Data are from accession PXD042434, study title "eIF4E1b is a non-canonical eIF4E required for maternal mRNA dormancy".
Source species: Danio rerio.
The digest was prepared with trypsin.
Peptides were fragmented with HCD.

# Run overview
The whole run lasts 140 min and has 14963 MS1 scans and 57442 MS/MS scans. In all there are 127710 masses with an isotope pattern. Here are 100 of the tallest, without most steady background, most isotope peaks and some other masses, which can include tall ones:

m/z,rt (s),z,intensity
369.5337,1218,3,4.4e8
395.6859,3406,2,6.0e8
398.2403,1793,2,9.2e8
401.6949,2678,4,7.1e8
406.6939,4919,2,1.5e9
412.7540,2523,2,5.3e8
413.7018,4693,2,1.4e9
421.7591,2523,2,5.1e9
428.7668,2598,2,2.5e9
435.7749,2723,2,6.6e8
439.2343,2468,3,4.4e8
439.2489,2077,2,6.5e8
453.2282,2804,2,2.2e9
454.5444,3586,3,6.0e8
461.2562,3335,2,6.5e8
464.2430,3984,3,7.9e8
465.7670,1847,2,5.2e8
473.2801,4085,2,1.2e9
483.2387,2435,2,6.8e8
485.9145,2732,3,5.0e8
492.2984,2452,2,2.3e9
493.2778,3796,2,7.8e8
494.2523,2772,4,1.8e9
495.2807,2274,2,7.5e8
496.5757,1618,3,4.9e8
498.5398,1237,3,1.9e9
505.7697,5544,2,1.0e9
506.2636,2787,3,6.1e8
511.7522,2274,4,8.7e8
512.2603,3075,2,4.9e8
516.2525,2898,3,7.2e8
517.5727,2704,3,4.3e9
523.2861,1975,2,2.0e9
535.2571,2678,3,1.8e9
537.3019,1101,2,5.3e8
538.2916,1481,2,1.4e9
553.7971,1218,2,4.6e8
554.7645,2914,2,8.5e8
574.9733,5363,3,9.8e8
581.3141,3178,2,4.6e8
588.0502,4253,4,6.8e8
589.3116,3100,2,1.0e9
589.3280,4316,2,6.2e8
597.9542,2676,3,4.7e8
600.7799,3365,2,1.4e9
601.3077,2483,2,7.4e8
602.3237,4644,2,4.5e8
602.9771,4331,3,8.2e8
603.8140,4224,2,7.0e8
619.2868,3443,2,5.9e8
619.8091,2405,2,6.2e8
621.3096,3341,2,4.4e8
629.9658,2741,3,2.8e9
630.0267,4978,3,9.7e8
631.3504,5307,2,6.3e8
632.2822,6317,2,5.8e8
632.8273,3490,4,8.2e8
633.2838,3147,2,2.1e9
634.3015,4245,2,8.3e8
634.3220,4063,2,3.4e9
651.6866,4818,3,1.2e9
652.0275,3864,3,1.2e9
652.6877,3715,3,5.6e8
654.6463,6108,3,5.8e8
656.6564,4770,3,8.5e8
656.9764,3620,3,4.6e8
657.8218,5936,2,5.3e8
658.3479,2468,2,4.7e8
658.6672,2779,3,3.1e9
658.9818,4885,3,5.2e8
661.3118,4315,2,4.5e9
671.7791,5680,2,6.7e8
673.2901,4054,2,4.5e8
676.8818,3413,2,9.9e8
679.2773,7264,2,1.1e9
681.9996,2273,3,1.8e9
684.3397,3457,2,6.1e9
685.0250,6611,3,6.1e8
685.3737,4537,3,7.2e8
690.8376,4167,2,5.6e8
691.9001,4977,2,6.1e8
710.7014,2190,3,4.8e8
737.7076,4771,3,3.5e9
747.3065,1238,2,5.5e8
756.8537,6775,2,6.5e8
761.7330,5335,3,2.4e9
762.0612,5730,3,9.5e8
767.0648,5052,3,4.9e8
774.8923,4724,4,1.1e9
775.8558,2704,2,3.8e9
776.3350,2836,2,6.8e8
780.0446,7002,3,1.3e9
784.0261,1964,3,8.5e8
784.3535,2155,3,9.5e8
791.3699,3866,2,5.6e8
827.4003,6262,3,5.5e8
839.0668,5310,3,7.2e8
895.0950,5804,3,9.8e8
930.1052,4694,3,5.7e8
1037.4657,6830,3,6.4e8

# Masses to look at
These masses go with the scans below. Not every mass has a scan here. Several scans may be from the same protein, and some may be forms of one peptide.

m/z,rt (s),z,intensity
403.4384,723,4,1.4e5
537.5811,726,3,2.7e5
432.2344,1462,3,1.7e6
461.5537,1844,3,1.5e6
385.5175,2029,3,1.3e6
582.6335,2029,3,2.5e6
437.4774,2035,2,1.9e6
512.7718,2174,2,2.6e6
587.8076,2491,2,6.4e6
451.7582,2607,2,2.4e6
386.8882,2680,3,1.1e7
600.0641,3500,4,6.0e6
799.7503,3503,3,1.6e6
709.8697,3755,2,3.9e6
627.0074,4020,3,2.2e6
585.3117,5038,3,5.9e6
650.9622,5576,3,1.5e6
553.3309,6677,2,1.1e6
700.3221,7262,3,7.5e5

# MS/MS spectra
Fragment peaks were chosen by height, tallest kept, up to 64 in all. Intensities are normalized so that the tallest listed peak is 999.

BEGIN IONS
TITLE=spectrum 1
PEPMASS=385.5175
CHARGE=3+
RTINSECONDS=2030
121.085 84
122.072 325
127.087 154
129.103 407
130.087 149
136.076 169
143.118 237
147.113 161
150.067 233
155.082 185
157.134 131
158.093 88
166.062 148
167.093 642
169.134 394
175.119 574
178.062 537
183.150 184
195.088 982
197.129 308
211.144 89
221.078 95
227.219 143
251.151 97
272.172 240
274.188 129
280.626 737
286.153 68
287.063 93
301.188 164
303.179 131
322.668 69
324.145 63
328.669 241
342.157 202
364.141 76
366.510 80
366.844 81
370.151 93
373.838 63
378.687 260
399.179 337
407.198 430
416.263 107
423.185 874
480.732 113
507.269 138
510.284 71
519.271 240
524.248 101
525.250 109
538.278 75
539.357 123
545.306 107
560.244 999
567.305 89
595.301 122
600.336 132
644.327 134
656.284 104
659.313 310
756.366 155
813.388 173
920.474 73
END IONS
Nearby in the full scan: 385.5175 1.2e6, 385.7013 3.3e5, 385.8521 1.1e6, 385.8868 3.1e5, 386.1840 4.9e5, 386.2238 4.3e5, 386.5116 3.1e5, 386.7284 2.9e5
Candidate: GHFGPVHC[+45.9877]VR
Est. probability: 0.90
Assignments: internal GP-CO = 127.087; internal GP = 155.082; y(1)-NH3 = 158.093; a(2) = 167.093; internal PV-CO = 169.134; y(1) = 175.119; b(2) = 195.088; internal PV = 197.129; y(2) = 274.188; y(4)^2 = 280.626; internal HC[+45.9877] = 287.063; b(3)-H2O = 324.145; b(3) = 342.157; y(9)^3 = 366.510; y(9)^3+i = 366.844; y(6)^2 = 378.687; b(4) = 399.179; y(7)^2 = 407.198; y(3) = 423.185; y(8)^2 = 480.732; y(4) = 560.244; a(6) = 567.305; b(6) = 595.301; y(5) = 659.313; y(6) = 756.366; y(7) = 813.388

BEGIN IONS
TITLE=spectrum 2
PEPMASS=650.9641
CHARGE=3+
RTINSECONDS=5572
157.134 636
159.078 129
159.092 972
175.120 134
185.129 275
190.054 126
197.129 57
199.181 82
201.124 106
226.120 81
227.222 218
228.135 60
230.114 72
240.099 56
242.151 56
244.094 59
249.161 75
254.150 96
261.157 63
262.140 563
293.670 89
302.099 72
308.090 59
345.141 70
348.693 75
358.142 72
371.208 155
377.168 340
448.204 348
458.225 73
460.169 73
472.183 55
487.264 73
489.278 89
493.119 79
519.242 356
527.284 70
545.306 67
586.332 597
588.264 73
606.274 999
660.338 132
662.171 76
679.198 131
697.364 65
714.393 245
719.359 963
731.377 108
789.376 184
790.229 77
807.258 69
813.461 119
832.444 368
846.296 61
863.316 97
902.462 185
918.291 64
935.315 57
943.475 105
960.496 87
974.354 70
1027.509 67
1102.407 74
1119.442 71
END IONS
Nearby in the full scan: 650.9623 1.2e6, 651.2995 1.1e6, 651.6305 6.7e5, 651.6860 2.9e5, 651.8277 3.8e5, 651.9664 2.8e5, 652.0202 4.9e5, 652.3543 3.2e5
Candidate: ALWC[+45.9877]NNDQQILSAADDK
Est. probability: 0.90
Assignments: a(2) = 157.134; internal SA = 159.078; immonium W = 159.092; b(2) = 185.129; internal LS = 201.124; internal SAA = 230.114; internal QI = 242.151; internal DQ = 244.094; y(2) = 262.140; internal ADD = 302.099; internal SAAD = 345.141; b(3) = 371.208; y(3) = 377.168; y(4) = 448.204; internal NNDQ = 472.183; internal C[+45.9877]NND = 493.119; y(5) = 519.242; y(6)-H2O = 588.264; y(6) = 606.274; y(7) = 719.359; y(8) = 832.444; b(7)-NH3 = 846.296; b(7) = 863.316; y(9)-NH3 = 943.475; y(9) = 960.496; b(8)-NH3 = 974.354; b(9)-NH3 = 1102.407; b(9) = 1119.442

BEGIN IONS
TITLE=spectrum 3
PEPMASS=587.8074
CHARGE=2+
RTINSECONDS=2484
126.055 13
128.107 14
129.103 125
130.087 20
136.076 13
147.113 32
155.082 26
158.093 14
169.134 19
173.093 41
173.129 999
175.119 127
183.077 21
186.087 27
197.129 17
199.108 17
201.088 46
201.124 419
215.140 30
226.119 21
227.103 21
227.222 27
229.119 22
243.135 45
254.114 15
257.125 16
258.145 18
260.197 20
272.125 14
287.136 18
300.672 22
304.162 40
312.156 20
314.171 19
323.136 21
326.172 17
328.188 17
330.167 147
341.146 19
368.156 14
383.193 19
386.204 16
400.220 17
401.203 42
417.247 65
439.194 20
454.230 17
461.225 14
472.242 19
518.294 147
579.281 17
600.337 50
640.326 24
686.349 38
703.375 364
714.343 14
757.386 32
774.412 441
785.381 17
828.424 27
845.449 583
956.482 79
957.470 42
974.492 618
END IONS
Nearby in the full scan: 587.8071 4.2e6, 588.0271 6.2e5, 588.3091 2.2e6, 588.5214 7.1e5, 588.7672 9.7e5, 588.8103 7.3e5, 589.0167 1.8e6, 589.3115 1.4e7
Candidate: SLEAANATLER
Est. probability: 0.99
Assignments: internal AT-H2O = 155.082; y(1)-NH3 = 158.093; internal AT = 173.093; a(2) = 173.129; y(1) = 175.119; internal EA-H2O = 183.077; internal AN = 186.087; internal TL-H2O = 197.129; internal EA = 201.088; b(2) = 201.124; internal TL = 215.140; internal LE = 243.135; internal EAA-H2O = 254.114; internal AAN = 257.125; internal EAA = 272.125; y(2)-NH3 = 287.136; y(2) = 304.162; b(3)-H2O = 312.156; internal LEA = 314.171; b(3) = 330.167; b(4)-H2O = 383.193; y(3)-NH3 = 400.220; b(4) = 401.203; y(3) = 417.247; b(5)-H2O = 454.230; b(5) = 472.242; y(4) = 518.294; y(6)-NH3 = 686.349; y(6) = 703.375; y(7)-NH3 = 757.386; y(7) = 774.412; y(8)-NH3 = 828.424; y(8) = 845.449; y(9)-H2O = 956.482; y(9)-NH3 = 957.470; y(9) = 974.492

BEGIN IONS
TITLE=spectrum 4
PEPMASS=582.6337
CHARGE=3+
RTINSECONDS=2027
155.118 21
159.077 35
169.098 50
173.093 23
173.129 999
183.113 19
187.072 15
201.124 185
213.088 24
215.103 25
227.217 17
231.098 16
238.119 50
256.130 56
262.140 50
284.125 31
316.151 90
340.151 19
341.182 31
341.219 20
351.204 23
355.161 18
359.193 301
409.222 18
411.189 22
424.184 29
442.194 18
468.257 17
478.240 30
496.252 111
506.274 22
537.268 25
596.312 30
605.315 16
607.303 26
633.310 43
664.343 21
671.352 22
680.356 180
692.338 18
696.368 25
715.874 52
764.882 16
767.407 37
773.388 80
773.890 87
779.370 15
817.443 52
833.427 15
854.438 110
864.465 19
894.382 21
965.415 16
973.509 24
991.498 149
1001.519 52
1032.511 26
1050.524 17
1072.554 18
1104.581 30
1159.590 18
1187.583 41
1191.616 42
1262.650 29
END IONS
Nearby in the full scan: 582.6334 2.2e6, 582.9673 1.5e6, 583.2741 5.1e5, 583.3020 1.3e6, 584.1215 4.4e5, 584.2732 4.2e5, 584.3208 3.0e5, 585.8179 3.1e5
Candidate: TVDAPASIHSASLHPDK
Est. probability: 0.99
Assignments: internal AS = 159.077; internal AP = 169.098; a(2) = 173.129; b(2)-H2O = 183.113; internal DA = 187.072; b(2) = 201.124; internal PD = 213.088; internal VD = 215.103; internal PAS-H2O = 238.119; internal PAS = 256.130; y(2) = 262.140; internal DAP = 284.125; b(3) = 316.151; y(3)-H2O = 341.182; internal DAPA = 355.161; y(3) = 359.193; internal ASIH = 409.222; y(4)-H2O = 478.240; y(4) = 496.252; internal PASIH = 506.274; b(6)-H2O = 537.268; y(11)^2 = 596.312; y(13)-H2O^2 = 671.352; y(13)^2 = 680.356; y(6) = 696.368; y(14)^2 = 715.874; y(15)-NH3^2 = 764.882; y(7) = 767.407; y(15)^2 = 773.388; y(15)^2+i = 773.890; y(8) = 854.438; y(9) = 991.498; b(11)-H2O = 1032.511; b(11) = 1050.524; y(10) = 1104.581; y(11) = 1191.616; y(12) = 1262.650

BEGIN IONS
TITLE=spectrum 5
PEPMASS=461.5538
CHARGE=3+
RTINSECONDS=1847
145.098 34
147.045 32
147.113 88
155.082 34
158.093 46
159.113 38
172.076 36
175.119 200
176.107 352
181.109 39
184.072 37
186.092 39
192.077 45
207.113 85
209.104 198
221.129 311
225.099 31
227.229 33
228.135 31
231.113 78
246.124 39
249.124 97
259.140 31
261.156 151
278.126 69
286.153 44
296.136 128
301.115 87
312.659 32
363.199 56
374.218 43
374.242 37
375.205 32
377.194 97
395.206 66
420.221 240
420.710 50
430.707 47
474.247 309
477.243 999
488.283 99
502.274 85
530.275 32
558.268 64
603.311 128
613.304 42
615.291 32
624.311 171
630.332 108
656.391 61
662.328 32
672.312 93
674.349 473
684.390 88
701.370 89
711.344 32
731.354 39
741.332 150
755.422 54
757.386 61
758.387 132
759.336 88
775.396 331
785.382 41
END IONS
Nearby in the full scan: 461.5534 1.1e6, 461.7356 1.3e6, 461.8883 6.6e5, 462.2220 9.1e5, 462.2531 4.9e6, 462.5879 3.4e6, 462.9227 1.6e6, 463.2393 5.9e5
Candidate: AHSVYGGSFGGSTR
Est. probability: 0.99
Assignments: y(1)-NH3 = 158.093; y(1) = 175.119; a(2) = 181.109; b(2) = 209.104; internal HS = 225.099; y(2)-NH3 = 259.140; b(3)-H2O = 278.126; b(3) = 296.136; y(6)^2 = 312.659; y(3) = 363.199; b(4)-H2O = 377.194; b(4) = 395.206; y(4) = 420.221; y(5) = 477.243; a(5) = 530.275; b(5) = 558.268; b(6) = 615.291; y(6) = 624.311; b(7) = 672.312; y(7) = 711.344; b(8)-H2O = 741.332
Probable co-eluting peptide: FTADNLNK [z=2] - y(1) = 147.113; b(2) = 249.124; y(2) = 261.156; y(3) = 374.242; y(4) = 488.283; y(5) = 603.311; y(6) = 674.349; y(7) = 775.396

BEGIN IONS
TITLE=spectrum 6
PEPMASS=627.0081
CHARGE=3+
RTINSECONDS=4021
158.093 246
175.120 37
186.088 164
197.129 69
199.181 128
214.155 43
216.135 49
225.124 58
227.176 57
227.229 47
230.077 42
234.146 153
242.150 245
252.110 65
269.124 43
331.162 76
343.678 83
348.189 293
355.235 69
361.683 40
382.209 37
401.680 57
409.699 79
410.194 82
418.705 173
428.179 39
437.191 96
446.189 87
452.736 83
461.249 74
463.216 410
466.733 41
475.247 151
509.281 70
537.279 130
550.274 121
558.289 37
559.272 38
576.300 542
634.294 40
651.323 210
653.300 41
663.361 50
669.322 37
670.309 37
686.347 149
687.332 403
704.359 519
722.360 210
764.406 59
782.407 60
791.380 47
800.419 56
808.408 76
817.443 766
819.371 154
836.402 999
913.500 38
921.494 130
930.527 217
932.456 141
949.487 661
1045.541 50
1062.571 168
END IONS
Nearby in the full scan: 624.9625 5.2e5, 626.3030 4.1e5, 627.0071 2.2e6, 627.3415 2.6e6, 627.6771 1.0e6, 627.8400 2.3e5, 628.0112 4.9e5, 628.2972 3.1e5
Candidate: NATIHNANILLQIDNSK
Est. probability: 0.99
Assignments: a(2) = 158.093; b(2) = 186.088; internal IL-CO = 199.181; internal LQ-CO = 214.155; y(2)-H2O = 216.135; internal IL = 227.176; internal DN = 230.077; y(2) = 234.146; internal LQ = 242.150; internal HN = 252.110; b(3)-H2O = 269.124; y(3)-NH3 = 331.162; y(6)-H2O^2 = 343.678; y(3) = 348.189; internal LLQ = 355.235; b(7)^2 = 361.683; b(4)-H2O = 382.209; b(8)-H2O^2 = 409.699; b(8)-NH3^2 = 410.194; b(8)^2 = 418.705; internal HNAN = 437.191; y(4)-NH3 = 446.189; y(4) = 463.216; b(9)-NH3^2 = 466.733; b(9)^2 = 475.247; a(5) = 509.281; b(5) = 537.279; y(5)-H2O = 558.289; y(5)-NH3 = 559.272; y(5) = 576.300; b(6)-NH3 = 634.294; b(6) = 651.323; y(12)-NH3^2 = 663.361; y(6)-H2O = 686.347; y(6)-NH3 = 687.332; y(6) = 704.359; b(7) = 722.360; y(7)-NH3 = 800.419; a(8) = 808.408; y(7) = 817.443; b(8)-NH3 = 819.371; b(8) = 836.402; y(8)-NH3 = 913.500; a(9) = 921.494; y(8) = 930.527; b(9)-NH3 = 932.456; b(9) = 949.487; b(10)-NH3 = 1045.541; b(10) = 1062.571

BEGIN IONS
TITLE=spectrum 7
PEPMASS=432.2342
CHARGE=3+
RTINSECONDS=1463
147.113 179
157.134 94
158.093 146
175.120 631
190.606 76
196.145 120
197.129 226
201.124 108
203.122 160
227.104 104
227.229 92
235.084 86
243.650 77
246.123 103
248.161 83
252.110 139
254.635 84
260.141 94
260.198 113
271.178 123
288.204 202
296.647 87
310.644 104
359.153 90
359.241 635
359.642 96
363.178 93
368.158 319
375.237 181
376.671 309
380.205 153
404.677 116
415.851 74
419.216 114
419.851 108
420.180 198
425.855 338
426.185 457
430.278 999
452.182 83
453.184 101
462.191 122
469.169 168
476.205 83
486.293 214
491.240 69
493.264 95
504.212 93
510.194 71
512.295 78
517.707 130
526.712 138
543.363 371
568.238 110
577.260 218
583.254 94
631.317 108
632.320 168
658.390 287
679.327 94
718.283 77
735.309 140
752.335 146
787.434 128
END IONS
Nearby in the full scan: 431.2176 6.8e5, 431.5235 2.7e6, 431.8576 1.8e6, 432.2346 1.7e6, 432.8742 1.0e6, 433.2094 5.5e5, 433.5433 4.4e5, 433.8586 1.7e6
Candidate: KNHQEDLAALR
Est. probability: 0.99
Assignments: y(1)-NH3 = 158.093; y(1) = 175.120; b(3)^2 = 190.606; b(4)-NH3^2 = 246.123; internal NH = 252.110; b(4)^2 = 254.635; y(2)-NH3 = 271.178; y(2) = 288.204; b(5)-NH3^2 = 310.644; y(3) = 359.241; b(3)-NH3 = 363.178; b(6)-NH3^2 = 368.158; b(6)^2 = 376.671; b(3) = 380.205; y(4) = 430.278; b(4)-NH3 = 491.240; internal HQED = 510.194; y(5) = 543.363; y(6) = 658.390; b(6)-NH3 = 735.309; b(6) = 752.335; y(7) = 787.434

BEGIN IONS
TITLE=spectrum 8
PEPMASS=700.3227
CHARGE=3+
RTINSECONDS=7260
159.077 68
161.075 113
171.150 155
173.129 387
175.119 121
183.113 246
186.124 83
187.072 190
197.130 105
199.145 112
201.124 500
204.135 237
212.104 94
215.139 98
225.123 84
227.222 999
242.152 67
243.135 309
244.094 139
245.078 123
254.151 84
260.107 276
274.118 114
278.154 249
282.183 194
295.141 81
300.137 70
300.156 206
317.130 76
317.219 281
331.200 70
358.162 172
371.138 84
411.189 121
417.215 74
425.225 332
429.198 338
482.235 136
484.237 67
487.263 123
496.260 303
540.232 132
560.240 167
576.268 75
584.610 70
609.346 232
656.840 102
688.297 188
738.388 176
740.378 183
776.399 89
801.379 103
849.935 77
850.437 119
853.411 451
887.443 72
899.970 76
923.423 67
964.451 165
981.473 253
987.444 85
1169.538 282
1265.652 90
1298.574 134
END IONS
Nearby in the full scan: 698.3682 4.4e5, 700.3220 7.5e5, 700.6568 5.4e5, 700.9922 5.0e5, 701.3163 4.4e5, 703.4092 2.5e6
Candidate: ADLEMQIEGMQDELAFMK
Est. probability: 0.99
Assignments: a(2) = 159.077; b(2) = 187.072; y(2) = 278.154; b(3) = 300.156; internal GMQ = 317.130; internal DLE = 358.162; b(4)-H2O = 411.189; y(3) = 425.225; b(4) = 429.198; y(8)-H2O^2 = 482.235; y(4) = 496.260; b(5) = 560.240; y(10)-H2O^2 = 576.268; y(5) = 609.346; b(6) = 688.297; y(6) = 738.388; b(7) = 801.379; y(7) = 853.411; y(8)-NH3 = 964.451; y(8) = 981.473; b(9) = 987.444; y(10) = 1169.538; y(11) = 1298.574

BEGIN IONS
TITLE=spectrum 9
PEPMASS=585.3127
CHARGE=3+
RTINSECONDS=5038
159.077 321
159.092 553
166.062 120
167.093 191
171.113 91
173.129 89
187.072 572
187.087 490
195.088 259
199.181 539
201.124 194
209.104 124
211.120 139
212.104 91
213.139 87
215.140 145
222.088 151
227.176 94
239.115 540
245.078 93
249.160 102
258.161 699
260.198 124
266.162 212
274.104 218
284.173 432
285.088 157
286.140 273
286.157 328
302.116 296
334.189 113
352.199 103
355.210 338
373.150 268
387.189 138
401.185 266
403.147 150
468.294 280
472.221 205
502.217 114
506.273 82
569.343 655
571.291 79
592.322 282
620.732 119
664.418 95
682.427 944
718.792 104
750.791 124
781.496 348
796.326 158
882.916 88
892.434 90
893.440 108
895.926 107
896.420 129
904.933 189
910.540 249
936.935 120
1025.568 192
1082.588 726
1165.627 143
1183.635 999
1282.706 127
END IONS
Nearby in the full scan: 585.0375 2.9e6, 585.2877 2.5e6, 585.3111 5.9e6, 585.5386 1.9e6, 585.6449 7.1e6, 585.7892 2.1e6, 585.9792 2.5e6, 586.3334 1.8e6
Candidate: VWDAVTGDEVLTLAHK
Est. probability: 0.99
Assignments: internal TG = 159.077; immonium W = 159.092; internal AV = 171.113; internal VT-CO = 173.129; internal DA = 187.072; internal VT = 201.124; internal AH = 209.104; internal LT = 215.140; internal DE = 245.078; a(2) = 258.161; y(2)-H2O = 266.162; internal TGD = 274.104; y(2) = 284.173; internal DAV = 286.140; b(2) = 286.157; internal WD = 302.116; y(3) = 355.210; internal WDA = 373.150; internal DAVT = 387.189; b(3) = 401.185; internal TGDE = 403.147; y(4) = 468.294; b(4) = 472.221; y(5) = 569.343; b(5) = 571.291; y(11)^2 = 592.322; y(6)-H2O = 664.418; y(6) = 682.427; y(7) = 781.496; y(8) = 910.540; y(9) = 1025.568; y(10) = 1082.588; y(11)-H2O = 1165.627; y(11) = 1183.635; y(12) = 1282.706

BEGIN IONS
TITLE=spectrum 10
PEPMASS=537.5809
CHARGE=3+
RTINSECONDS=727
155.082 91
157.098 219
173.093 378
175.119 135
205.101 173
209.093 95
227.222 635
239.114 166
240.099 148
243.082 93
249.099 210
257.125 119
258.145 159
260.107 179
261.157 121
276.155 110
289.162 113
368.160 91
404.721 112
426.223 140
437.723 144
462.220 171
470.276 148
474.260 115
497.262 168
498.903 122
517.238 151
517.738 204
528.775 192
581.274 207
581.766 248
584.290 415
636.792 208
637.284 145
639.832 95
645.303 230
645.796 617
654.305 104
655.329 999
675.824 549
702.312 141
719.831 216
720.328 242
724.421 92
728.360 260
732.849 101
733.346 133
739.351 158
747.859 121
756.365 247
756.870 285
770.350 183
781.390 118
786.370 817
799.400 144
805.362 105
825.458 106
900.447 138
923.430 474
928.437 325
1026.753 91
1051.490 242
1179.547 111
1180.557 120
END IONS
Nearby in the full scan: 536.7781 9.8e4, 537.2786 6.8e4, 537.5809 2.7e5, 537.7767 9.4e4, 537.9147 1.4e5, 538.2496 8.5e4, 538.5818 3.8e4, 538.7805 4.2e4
Candidate: ATMQQQHMASAHNR
Est. probability: 0.99
Assignments: b(2)-H2O = 155.082; b(2) = 173.093; y(1) = 175.119; y(3)-NH3^2 = 205.101; internal QQ = 257.125; internal MQ = 260.107; y(2) = 289.162; y(3) = 426.223; y(8)^2 = 462.220; y(4) = 497.262; y(9)-H2O^2 = 517.238; y(9)-NH3^2 = 517.738; y(10)-H2O^2 = 581.274; y(10)-NH3^2 = 581.766; y(5) = 584.290; y(11)-H2O^2 = 645.303; y(11)-NH3^2 = 645.796; y(11)^2 = 654.305; y(6) = 655.329; y(12)^2 = 719.831; y(12)^2+i = 720.328; y(13)^2 = 770.350; y(7) = 786.370; y(8) = 923.430; y(9) = 1051.490; y(10) = 1179.547; y(10)+i = 1180.557

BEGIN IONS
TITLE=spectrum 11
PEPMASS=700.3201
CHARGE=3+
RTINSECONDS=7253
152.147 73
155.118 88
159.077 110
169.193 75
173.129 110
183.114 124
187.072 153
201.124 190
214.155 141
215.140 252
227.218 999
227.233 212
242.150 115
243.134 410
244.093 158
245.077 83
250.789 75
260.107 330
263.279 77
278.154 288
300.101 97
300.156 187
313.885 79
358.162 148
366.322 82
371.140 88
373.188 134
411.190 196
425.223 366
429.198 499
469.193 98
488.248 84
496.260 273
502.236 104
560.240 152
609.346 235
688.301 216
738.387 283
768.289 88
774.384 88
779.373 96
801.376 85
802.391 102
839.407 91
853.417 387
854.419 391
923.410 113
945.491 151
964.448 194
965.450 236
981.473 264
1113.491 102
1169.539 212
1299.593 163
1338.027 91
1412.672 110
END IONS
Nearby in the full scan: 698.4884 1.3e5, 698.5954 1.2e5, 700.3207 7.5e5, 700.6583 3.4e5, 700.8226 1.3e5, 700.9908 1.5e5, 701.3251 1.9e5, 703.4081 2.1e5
Same precursor as scan 8 and at about the same time. Shared peaks include scan 8's y(2), y(3), y(4), y(5), y(6), y(7), y(8) and y(10).
Candidate: ADLEMQIEGMQDELAFMK
Est. probability: 0.99
Assignments: a(2) = 159.077; b(2) = 187.072; y(2) = 278.154; b(3) = 300.156; internal DLE = 358.162; internal MQI = 373.188; b(4)-H2O = 411.190; y(3) = 425.223; b(4) = 429.198; y(4) = 496.260; internal LEMQ = 502.236; b(5) = 560.240; y(5) = 609.346; b(6) = 688.301; y(6) = 738.387; b(7) = 801.376; y(7) = 853.417; y(7)+i = 854.419; y(8)-NH3 = 964.448; y(8)-NH3+i = 965.450; y(8) = 981.473; y(10) = 1169.539

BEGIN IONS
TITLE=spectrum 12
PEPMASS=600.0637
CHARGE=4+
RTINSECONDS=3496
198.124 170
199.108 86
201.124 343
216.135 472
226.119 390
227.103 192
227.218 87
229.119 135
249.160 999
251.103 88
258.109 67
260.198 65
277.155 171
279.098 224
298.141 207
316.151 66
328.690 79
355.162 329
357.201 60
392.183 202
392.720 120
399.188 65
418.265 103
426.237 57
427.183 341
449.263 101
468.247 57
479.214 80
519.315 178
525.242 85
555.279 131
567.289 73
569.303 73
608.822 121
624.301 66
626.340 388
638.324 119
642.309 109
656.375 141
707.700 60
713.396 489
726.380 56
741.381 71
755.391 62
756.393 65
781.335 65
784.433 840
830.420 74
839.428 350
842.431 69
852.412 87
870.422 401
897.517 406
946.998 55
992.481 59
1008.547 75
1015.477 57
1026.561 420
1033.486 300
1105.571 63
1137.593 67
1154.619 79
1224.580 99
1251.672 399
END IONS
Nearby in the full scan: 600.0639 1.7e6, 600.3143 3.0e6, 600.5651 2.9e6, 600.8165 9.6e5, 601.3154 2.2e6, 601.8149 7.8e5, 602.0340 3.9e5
Candidate: IYDLSKPEAEPQEIAGHTSAIK
Est. probability: 0.99
Assignments: internal PQ-CO = 198.124; internal PE-CO = 199.108; y(4)-NH3^2 = 201.124; internal SK = 216.135; internal PQ = 226.119; internal PE = 227.103; internal DL = 229.119; a(2) = 249.160; internal YD-CO = 251.103; internal QE = 258.109; y(2) = 260.198; b(2) = 277.155; internal YD = 279.098; internal PEA = 298.141; internal DLS = 316.151; y(6)^2 = 328.690; internal EPQ = 355.162; y(7)^2 = 357.201; b(3) = 392.183; y(8)^2 = 392.720; y(4) = 418.265; internal KPEA = 426.237; internal PEAE = 427.183; y(9)^2 = 449.263; internal PQEI = 468.247; internal YDLS = 479.214; y(5) = 519.315; y(11)-NH3^2 = 569.303; y(12)^2 = 626.340; y(6) = 656.375; y(20)^3 = 707.700; y(7) = 713.396; y(14)^2 = 726.380; y(8) = 784.433; y(16)-H2O^2 = 830.420; y(16)^2 = 839.428; y(9) = 897.517; y(18)^2 = 946.998; y(10)-H2O = 1008.547; y(10) = 1026.561; y(11)-NH3 = 1137.593; y(11) = 1154.619; y(12) = 1251.672

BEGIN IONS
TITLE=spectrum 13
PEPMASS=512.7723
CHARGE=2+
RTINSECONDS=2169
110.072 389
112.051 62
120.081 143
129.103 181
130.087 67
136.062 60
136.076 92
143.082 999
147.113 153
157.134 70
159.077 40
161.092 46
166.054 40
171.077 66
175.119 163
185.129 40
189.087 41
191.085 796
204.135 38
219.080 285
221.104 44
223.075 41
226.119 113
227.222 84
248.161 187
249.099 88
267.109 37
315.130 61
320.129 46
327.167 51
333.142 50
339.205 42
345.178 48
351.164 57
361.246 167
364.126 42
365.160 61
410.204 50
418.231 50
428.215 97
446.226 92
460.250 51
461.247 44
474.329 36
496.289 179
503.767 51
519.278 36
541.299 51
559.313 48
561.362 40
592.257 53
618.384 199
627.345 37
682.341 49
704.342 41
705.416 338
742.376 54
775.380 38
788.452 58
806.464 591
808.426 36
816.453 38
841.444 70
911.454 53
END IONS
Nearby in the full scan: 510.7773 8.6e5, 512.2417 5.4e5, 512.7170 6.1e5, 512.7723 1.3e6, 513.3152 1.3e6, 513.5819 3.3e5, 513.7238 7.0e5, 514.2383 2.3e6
Candidate: SMTSGSIITK
Est. probability: 0.99
Assignments: y(1)-H2O = 129.103; y(1)-NH3 = 130.087; y(1) = 147.113; internal TS-CO = 161.092; internal TS-H2O = 171.077; internal TS = 189.087; a(2) = 191.085; b(2) = 219.080; y(2) = 248.161; b(3) = 320.129; internal TSGS = 333.142; internal SGSI = 345.178; y(3) = 361.246; y(9)-H2O^2 = 460.250; y(4) = 474.329; precursor-H2O^2 = 503.767; y(5) = 561.362; y(6) = 618.384; y(7) = 705.416; y(8)-H2O = 788.452; y(8) = 806.464

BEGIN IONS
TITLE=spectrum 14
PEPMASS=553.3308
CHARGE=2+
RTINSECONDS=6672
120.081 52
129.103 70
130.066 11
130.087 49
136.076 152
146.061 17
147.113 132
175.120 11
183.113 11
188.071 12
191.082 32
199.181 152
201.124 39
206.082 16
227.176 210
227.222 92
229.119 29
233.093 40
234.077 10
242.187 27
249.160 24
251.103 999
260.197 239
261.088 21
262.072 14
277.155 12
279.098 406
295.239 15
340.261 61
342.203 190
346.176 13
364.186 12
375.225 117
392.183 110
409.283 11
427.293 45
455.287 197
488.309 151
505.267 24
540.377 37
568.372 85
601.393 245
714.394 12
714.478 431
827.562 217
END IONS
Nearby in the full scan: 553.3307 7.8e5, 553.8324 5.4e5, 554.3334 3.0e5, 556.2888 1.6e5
Candidate: DYILLLDIK
Est. probability: 0.99
Assignments: y(1)-H2O = 129.103; y(1)-NH3 = 130.087; immonium Y = 136.076; y(1) = 147.113; internal IL-CO = 199.181; internal LD-CO = 201.124; internal IL = 227.176; internal LD = 229.119; y(2)-H2O = 242.187; internal YI-CO = 249.160; a(2) = 251.103; y(2) = 260.197; b(2)-H2O = 261.088; internal YI = 277.155; b(2) = 279.098; internal ILL = 340.261; internal LLD = 342.203; a(3) = 364.186; y(3) = 375.225; b(3) = 392.183; internal LLLD = 455.287; y(4) = 488.309; b(4) = 505.267; y(5) = 601.393; y(6) = 714.478; y(7) = 827.562

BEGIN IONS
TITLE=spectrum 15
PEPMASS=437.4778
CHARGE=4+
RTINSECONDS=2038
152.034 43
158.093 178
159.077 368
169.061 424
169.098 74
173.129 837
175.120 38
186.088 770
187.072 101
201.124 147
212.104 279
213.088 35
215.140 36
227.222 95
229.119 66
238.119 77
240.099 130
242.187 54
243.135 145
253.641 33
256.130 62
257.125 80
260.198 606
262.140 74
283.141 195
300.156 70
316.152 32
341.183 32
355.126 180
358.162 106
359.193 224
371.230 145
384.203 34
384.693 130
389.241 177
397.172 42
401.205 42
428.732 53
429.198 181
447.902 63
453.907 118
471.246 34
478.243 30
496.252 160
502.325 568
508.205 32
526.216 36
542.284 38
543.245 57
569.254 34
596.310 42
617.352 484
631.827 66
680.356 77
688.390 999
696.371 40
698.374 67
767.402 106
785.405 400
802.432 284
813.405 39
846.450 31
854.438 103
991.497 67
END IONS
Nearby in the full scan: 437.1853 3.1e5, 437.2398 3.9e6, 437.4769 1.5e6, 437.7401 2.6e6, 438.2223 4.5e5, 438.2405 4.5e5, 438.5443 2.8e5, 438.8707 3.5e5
Candidate: TVDAPASIHSASLHPDK as its M+1 isotope
Est. probability: 0.99
Assignments: a(2) = 173.129; b(2) = 201.124; internal PAS-H2O = 238.119; internal PAS = 256.130; y(2) = 262.140; b(3) = 316.152; y(3)-H2O = 341.183; y(3) = 359.193; y(7)^2 = 384.203; y(13)^3 = 453.907; y(4)-H2O = 478.243; y(4) = 496.252; y(11)^2 = 596.310; y(12)^2 = 631.827; y(13)^2 = 680.356; y(6) = 696.371; y(7) = 767.402; y(8) = 854.438; y(9) = 991.497

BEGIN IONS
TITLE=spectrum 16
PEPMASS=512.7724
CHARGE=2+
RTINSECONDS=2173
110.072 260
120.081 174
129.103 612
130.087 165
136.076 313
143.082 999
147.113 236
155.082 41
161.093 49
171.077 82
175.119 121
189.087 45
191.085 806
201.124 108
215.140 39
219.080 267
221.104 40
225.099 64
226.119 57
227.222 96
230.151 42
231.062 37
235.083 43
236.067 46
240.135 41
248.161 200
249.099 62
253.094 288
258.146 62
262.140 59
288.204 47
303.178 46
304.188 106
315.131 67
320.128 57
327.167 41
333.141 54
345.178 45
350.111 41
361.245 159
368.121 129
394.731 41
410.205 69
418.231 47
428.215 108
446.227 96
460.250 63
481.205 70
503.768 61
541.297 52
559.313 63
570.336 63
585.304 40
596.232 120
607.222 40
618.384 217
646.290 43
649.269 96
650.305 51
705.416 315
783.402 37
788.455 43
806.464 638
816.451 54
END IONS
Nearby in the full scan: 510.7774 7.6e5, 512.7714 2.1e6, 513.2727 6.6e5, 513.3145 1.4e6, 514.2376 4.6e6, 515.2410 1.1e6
The same precursor as scan 13 and at about the same time. Recurring here: that scan's b(2), b(3), y(1), y(2), y(3), y(6), y(7) and y(8).
Candidate: SMTSGSIITK
Est. probability: 0.99
Assignments: y(1)-H2O = 129.103; y(1)-NH3 = 130.087; y(1) = 147.113; a(2) = 191.085; b(2) = 219.080; y(2)-H2O = 230.151; internal GSI-H2O = 240.135; y(2) = 248.161; internal GSI = 258.146; b(3) = 320.128; internal TSGS = 333.141; internal SGSI = 345.178; y(3) = 361.245; y(8)-H2O^2 = 394.731; y(9)-H2O^2 = 460.250; precursor-H2O^2 = 503.768; y(6) = 618.384; b(7)-H2O = 646.290; y(7) = 705.416; y(8)-H2O = 788.455; y(8) = 806.464

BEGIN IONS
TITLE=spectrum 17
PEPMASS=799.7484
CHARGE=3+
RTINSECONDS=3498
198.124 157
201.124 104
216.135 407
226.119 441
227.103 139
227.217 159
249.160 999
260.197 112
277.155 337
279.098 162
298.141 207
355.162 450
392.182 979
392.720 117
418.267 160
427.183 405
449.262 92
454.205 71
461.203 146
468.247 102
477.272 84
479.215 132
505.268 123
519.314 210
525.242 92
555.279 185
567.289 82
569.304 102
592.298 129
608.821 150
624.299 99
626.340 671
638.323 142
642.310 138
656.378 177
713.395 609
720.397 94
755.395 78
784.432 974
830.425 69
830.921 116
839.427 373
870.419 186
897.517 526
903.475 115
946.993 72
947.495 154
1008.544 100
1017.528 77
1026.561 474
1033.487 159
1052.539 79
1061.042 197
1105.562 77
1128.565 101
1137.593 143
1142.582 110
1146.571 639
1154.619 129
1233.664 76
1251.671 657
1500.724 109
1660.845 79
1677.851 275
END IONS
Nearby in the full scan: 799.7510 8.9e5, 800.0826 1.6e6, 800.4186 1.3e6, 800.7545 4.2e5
Same neutral mass as scan 12, at another charge and at about the same time. Shared peaks include scan 12's y(9), y(9)^2, y(10), y(11), y(12), y(12)^2, y(16)^2 and y(18)^2.
Candidate: IYDLSKPEAEPQEIAGHTSAIK
Est. probability: 0.99
Assignments: internal PQ-CO = 198.124; y(4)-NH3^2 = 201.124; internal SK = 216.135; internal PQ = 226.119; internal PE = 227.103; a(2) = 249.160; y(2) = 260.197; b(2) = 277.155; internal YD = 279.098; internal PEA = 298.141; internal EPQ = 355.162; b(3) = 392.182; y(8)^2 = 392.720; y(4) = 418.267; internal PEAE = 427.183; y(9)^2 = 449.262; internal PQEI = 468.247; a(4) = 477.272; internal YDLS = 479.215; b(4) = 505.268; y(5) = 519.314; y(11)-NH3^2 = 569.304; b(5) = 592.298; y(12)^2 = 626.340; y(6) = 656.378; y(7) = 713.395; b(6) = 720.397; y(8) = 784.432; y(16)-H2O^2 = 830.425; y(16)-NH3^2 = 830.921; y(16)^2 = 839.427; y(9) = 897.517; y(17)^2 = 903.475; y(18)^2 = 946.993; y(18)^2+i = 947.495; y(10)-H2O = 1008.544; b(9) = 1017.528; y(10) = 1026.561; y(20)-NH3^2 = 1052.539; y(20)^2 = 1061.042; b(10)-H2O = 1128.565; y(11)-NH3 = 1137.593; y(21)^2 = 1142.582; b(10) = 1146.571; y(11) = 1154.619; y(12)-H2O = 1233.664; y(12) = 1251.671; b(13) = 1500.724; y(16) = 1677.851

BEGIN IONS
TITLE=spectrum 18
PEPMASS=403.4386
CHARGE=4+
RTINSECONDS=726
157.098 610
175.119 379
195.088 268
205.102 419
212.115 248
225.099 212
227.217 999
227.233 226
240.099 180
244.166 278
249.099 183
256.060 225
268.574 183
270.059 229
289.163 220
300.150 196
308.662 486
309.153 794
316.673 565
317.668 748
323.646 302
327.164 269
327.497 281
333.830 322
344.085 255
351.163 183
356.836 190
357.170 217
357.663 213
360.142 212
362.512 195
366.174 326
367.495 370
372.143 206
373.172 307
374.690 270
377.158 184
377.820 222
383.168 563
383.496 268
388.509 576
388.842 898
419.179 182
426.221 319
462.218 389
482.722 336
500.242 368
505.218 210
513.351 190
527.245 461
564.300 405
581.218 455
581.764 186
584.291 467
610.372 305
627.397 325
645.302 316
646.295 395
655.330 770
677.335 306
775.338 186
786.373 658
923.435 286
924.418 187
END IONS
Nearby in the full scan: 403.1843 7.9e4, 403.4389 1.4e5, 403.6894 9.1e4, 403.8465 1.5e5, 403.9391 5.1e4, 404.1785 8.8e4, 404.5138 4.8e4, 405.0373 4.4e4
Same neutral mass as scan 10, at another charge and at about the same time. The peaks in common include that scan's y(1), y(2), y(3), y(5), y(6), y(7), y(8) and y(8)^2.
Candidate: ATMQQQHMASAHNR
Est. probability: 0.99
Assignments: y(1) = 175.119; y(3)-NH3^2 = 205.102; y(2) = 289.163; y(9)^3 = 351.163; y(3) = 426.221; y(8)^2 = 462.218; b(9)-H2O^2 = 505.218; y(10)-NH3^2 = 581.764; y(5) = 584.291; y(11)-H2O^2 = 645.302; y(6) = 655.330; y(7) = 786.373; y(8) = 923.435

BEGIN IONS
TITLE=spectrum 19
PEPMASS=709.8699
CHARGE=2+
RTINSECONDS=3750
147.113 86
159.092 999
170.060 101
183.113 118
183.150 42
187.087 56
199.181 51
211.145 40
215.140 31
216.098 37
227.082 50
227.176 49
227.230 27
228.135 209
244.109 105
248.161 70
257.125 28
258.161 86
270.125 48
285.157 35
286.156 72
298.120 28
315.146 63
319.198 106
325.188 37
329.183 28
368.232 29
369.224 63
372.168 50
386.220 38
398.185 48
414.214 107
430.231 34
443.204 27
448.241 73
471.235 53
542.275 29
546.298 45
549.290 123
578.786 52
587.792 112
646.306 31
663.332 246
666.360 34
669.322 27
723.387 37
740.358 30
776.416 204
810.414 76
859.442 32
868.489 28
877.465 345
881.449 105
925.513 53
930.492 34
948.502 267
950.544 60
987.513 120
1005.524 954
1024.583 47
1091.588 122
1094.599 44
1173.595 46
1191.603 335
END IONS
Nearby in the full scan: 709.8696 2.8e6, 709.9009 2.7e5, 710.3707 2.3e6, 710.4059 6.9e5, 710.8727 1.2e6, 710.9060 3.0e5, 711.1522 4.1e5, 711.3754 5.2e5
Candidate: GAVWGATLNTEATK
Est. probability: 0.99
Assignments: y(1) = 147.113; immonium W = 159.092; internal TL = 215.140; internal NT = 216.098; b(3) = 228.135; internal WG = 244.109; y(2) = 248.161; internal VW-CO = 258.161; internal VW = 286.156; internal WGA = 315.146; y(3) = 319.198; internal TLN = 329.183; a(4) = 386.220; b(4) = 414.214; y(4)-H2O = 430.231; y(4) = 448.241; b(5) = 471.235; b(6) = 542.275; y(5) = 549.290; y(11)-NH3^2 = 587.792; y(6)-NH3 = 646.306; y(6) = 663.332; y(7) = 776.416; y(8) = 877.465; y(9)-H2O = 930.492; y(9) = 948.502; y(10)-H2O = 987.513; y(10) = 1005.524; y(11)-H2O = 1173.595; y(11) = 1191.603

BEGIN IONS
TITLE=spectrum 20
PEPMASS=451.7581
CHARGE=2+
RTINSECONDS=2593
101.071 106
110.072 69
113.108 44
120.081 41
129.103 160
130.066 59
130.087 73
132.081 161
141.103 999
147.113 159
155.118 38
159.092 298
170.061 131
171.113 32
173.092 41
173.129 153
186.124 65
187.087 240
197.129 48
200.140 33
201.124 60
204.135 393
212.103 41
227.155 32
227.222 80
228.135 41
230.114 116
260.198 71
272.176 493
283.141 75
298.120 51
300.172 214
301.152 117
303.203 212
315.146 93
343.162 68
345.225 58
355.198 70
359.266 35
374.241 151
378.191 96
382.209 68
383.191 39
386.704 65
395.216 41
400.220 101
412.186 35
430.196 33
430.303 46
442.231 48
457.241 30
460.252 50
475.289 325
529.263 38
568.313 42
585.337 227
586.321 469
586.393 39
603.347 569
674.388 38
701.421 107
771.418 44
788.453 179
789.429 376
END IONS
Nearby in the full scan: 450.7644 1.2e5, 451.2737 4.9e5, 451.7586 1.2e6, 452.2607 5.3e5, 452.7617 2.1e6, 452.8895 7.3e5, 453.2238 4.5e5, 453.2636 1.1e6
Candidate: LWQTAVGK
Est. probability: 0.99
Assignments: immonium Q = 101.071; y(1)-H2O = 129.103; y(1)-NH3 = 130.087; y(1) = 147.113; immonium W = 159.092; internal AV = 171.113; internal TA = 173.092; y(2)-H2O = 186.124; y(2) = 204.135; internal QT-H2O = 212.103; internal AVG = 228.135; internal QT = 230.114; a(2) = 272.176; internal QTA-H2O = 283.141; b(2) = 300.172; internal QTA = 301.152; y(3) = 303.203; internal WQ = 315.146; y(4) = 374.241; y(7)-NH3^2 = 386.704; y(7)^2 = 395.216; internal QTAV = 400.220; y(5) = 475.289; y(6)-H2O = 585.337; y(6)-NH3 = 586.321; y(6) = 603.347; y(7)-H2O = 771.418; y(7) = 789.429

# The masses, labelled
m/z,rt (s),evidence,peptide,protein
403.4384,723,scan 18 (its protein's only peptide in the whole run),ATMQQQHMASAHNR,chtopa (rests on one peptide)
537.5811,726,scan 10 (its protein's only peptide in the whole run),ATMQQQHMASAHNR,chtopa (rests on one peptide)
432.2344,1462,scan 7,KNHQEDLAALR,krt94 (or a close relative)
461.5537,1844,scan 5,AHSVYGGSFGGSTR,krt94 (or a close relative)
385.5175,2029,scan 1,GHFGPVHC[+45.9877]VR,strap
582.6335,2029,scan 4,TVDAPASIHSASLHPDK,strap
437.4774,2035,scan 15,TVDAPASIHSASLHPDK as its M+1 isotope,strap
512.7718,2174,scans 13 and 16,SMTSGSIITK,krt94 (or a close relative)
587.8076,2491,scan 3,SLEAANATLER,krt94 (or a close relative)
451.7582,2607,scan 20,LWQTAVGK,strap
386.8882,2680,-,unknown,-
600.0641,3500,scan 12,IYDLSKPEAEPQEIAGHTSAIK,strap
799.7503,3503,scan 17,IYDLSKPEAEPQEIAGHTSAIK,strap
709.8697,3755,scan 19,GAVWGATLNTEATK,strap
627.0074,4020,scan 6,NATIHNANILLQIDNSK,krt94 (or a close relative)
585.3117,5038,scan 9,VWDAVTGDEVLTLAHK,strap
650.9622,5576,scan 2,ALWC[+45.9877]NNDQQILSAADDK,strap
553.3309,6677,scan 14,DYILLLDIK,krt94 (or a close relative)
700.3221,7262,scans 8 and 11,ADLEMQIEGMQDELAFMK,krt94 (or a close relative)

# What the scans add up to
- Scans 1, 2, 4, 9, 12, 15, 17, 19 and 20: 7 peptides of Serine-threonine kinase receptor-associated protein (strap, Q7ZW92). These scans cover residues 60-73, 85-100, 126-147, 149-165, 220-236, 264-273 and 292-299 of its 329 residues.
- Scans 3, 5, 6, 7, 8, 11, 13, 14 and 16: 7 peptides of Keratin 94 (krt94, Q05AL9). These scans cover residues 15-24, 36-49, 116-126, 159-175, 214-242 and 378-386 of its 431 residues.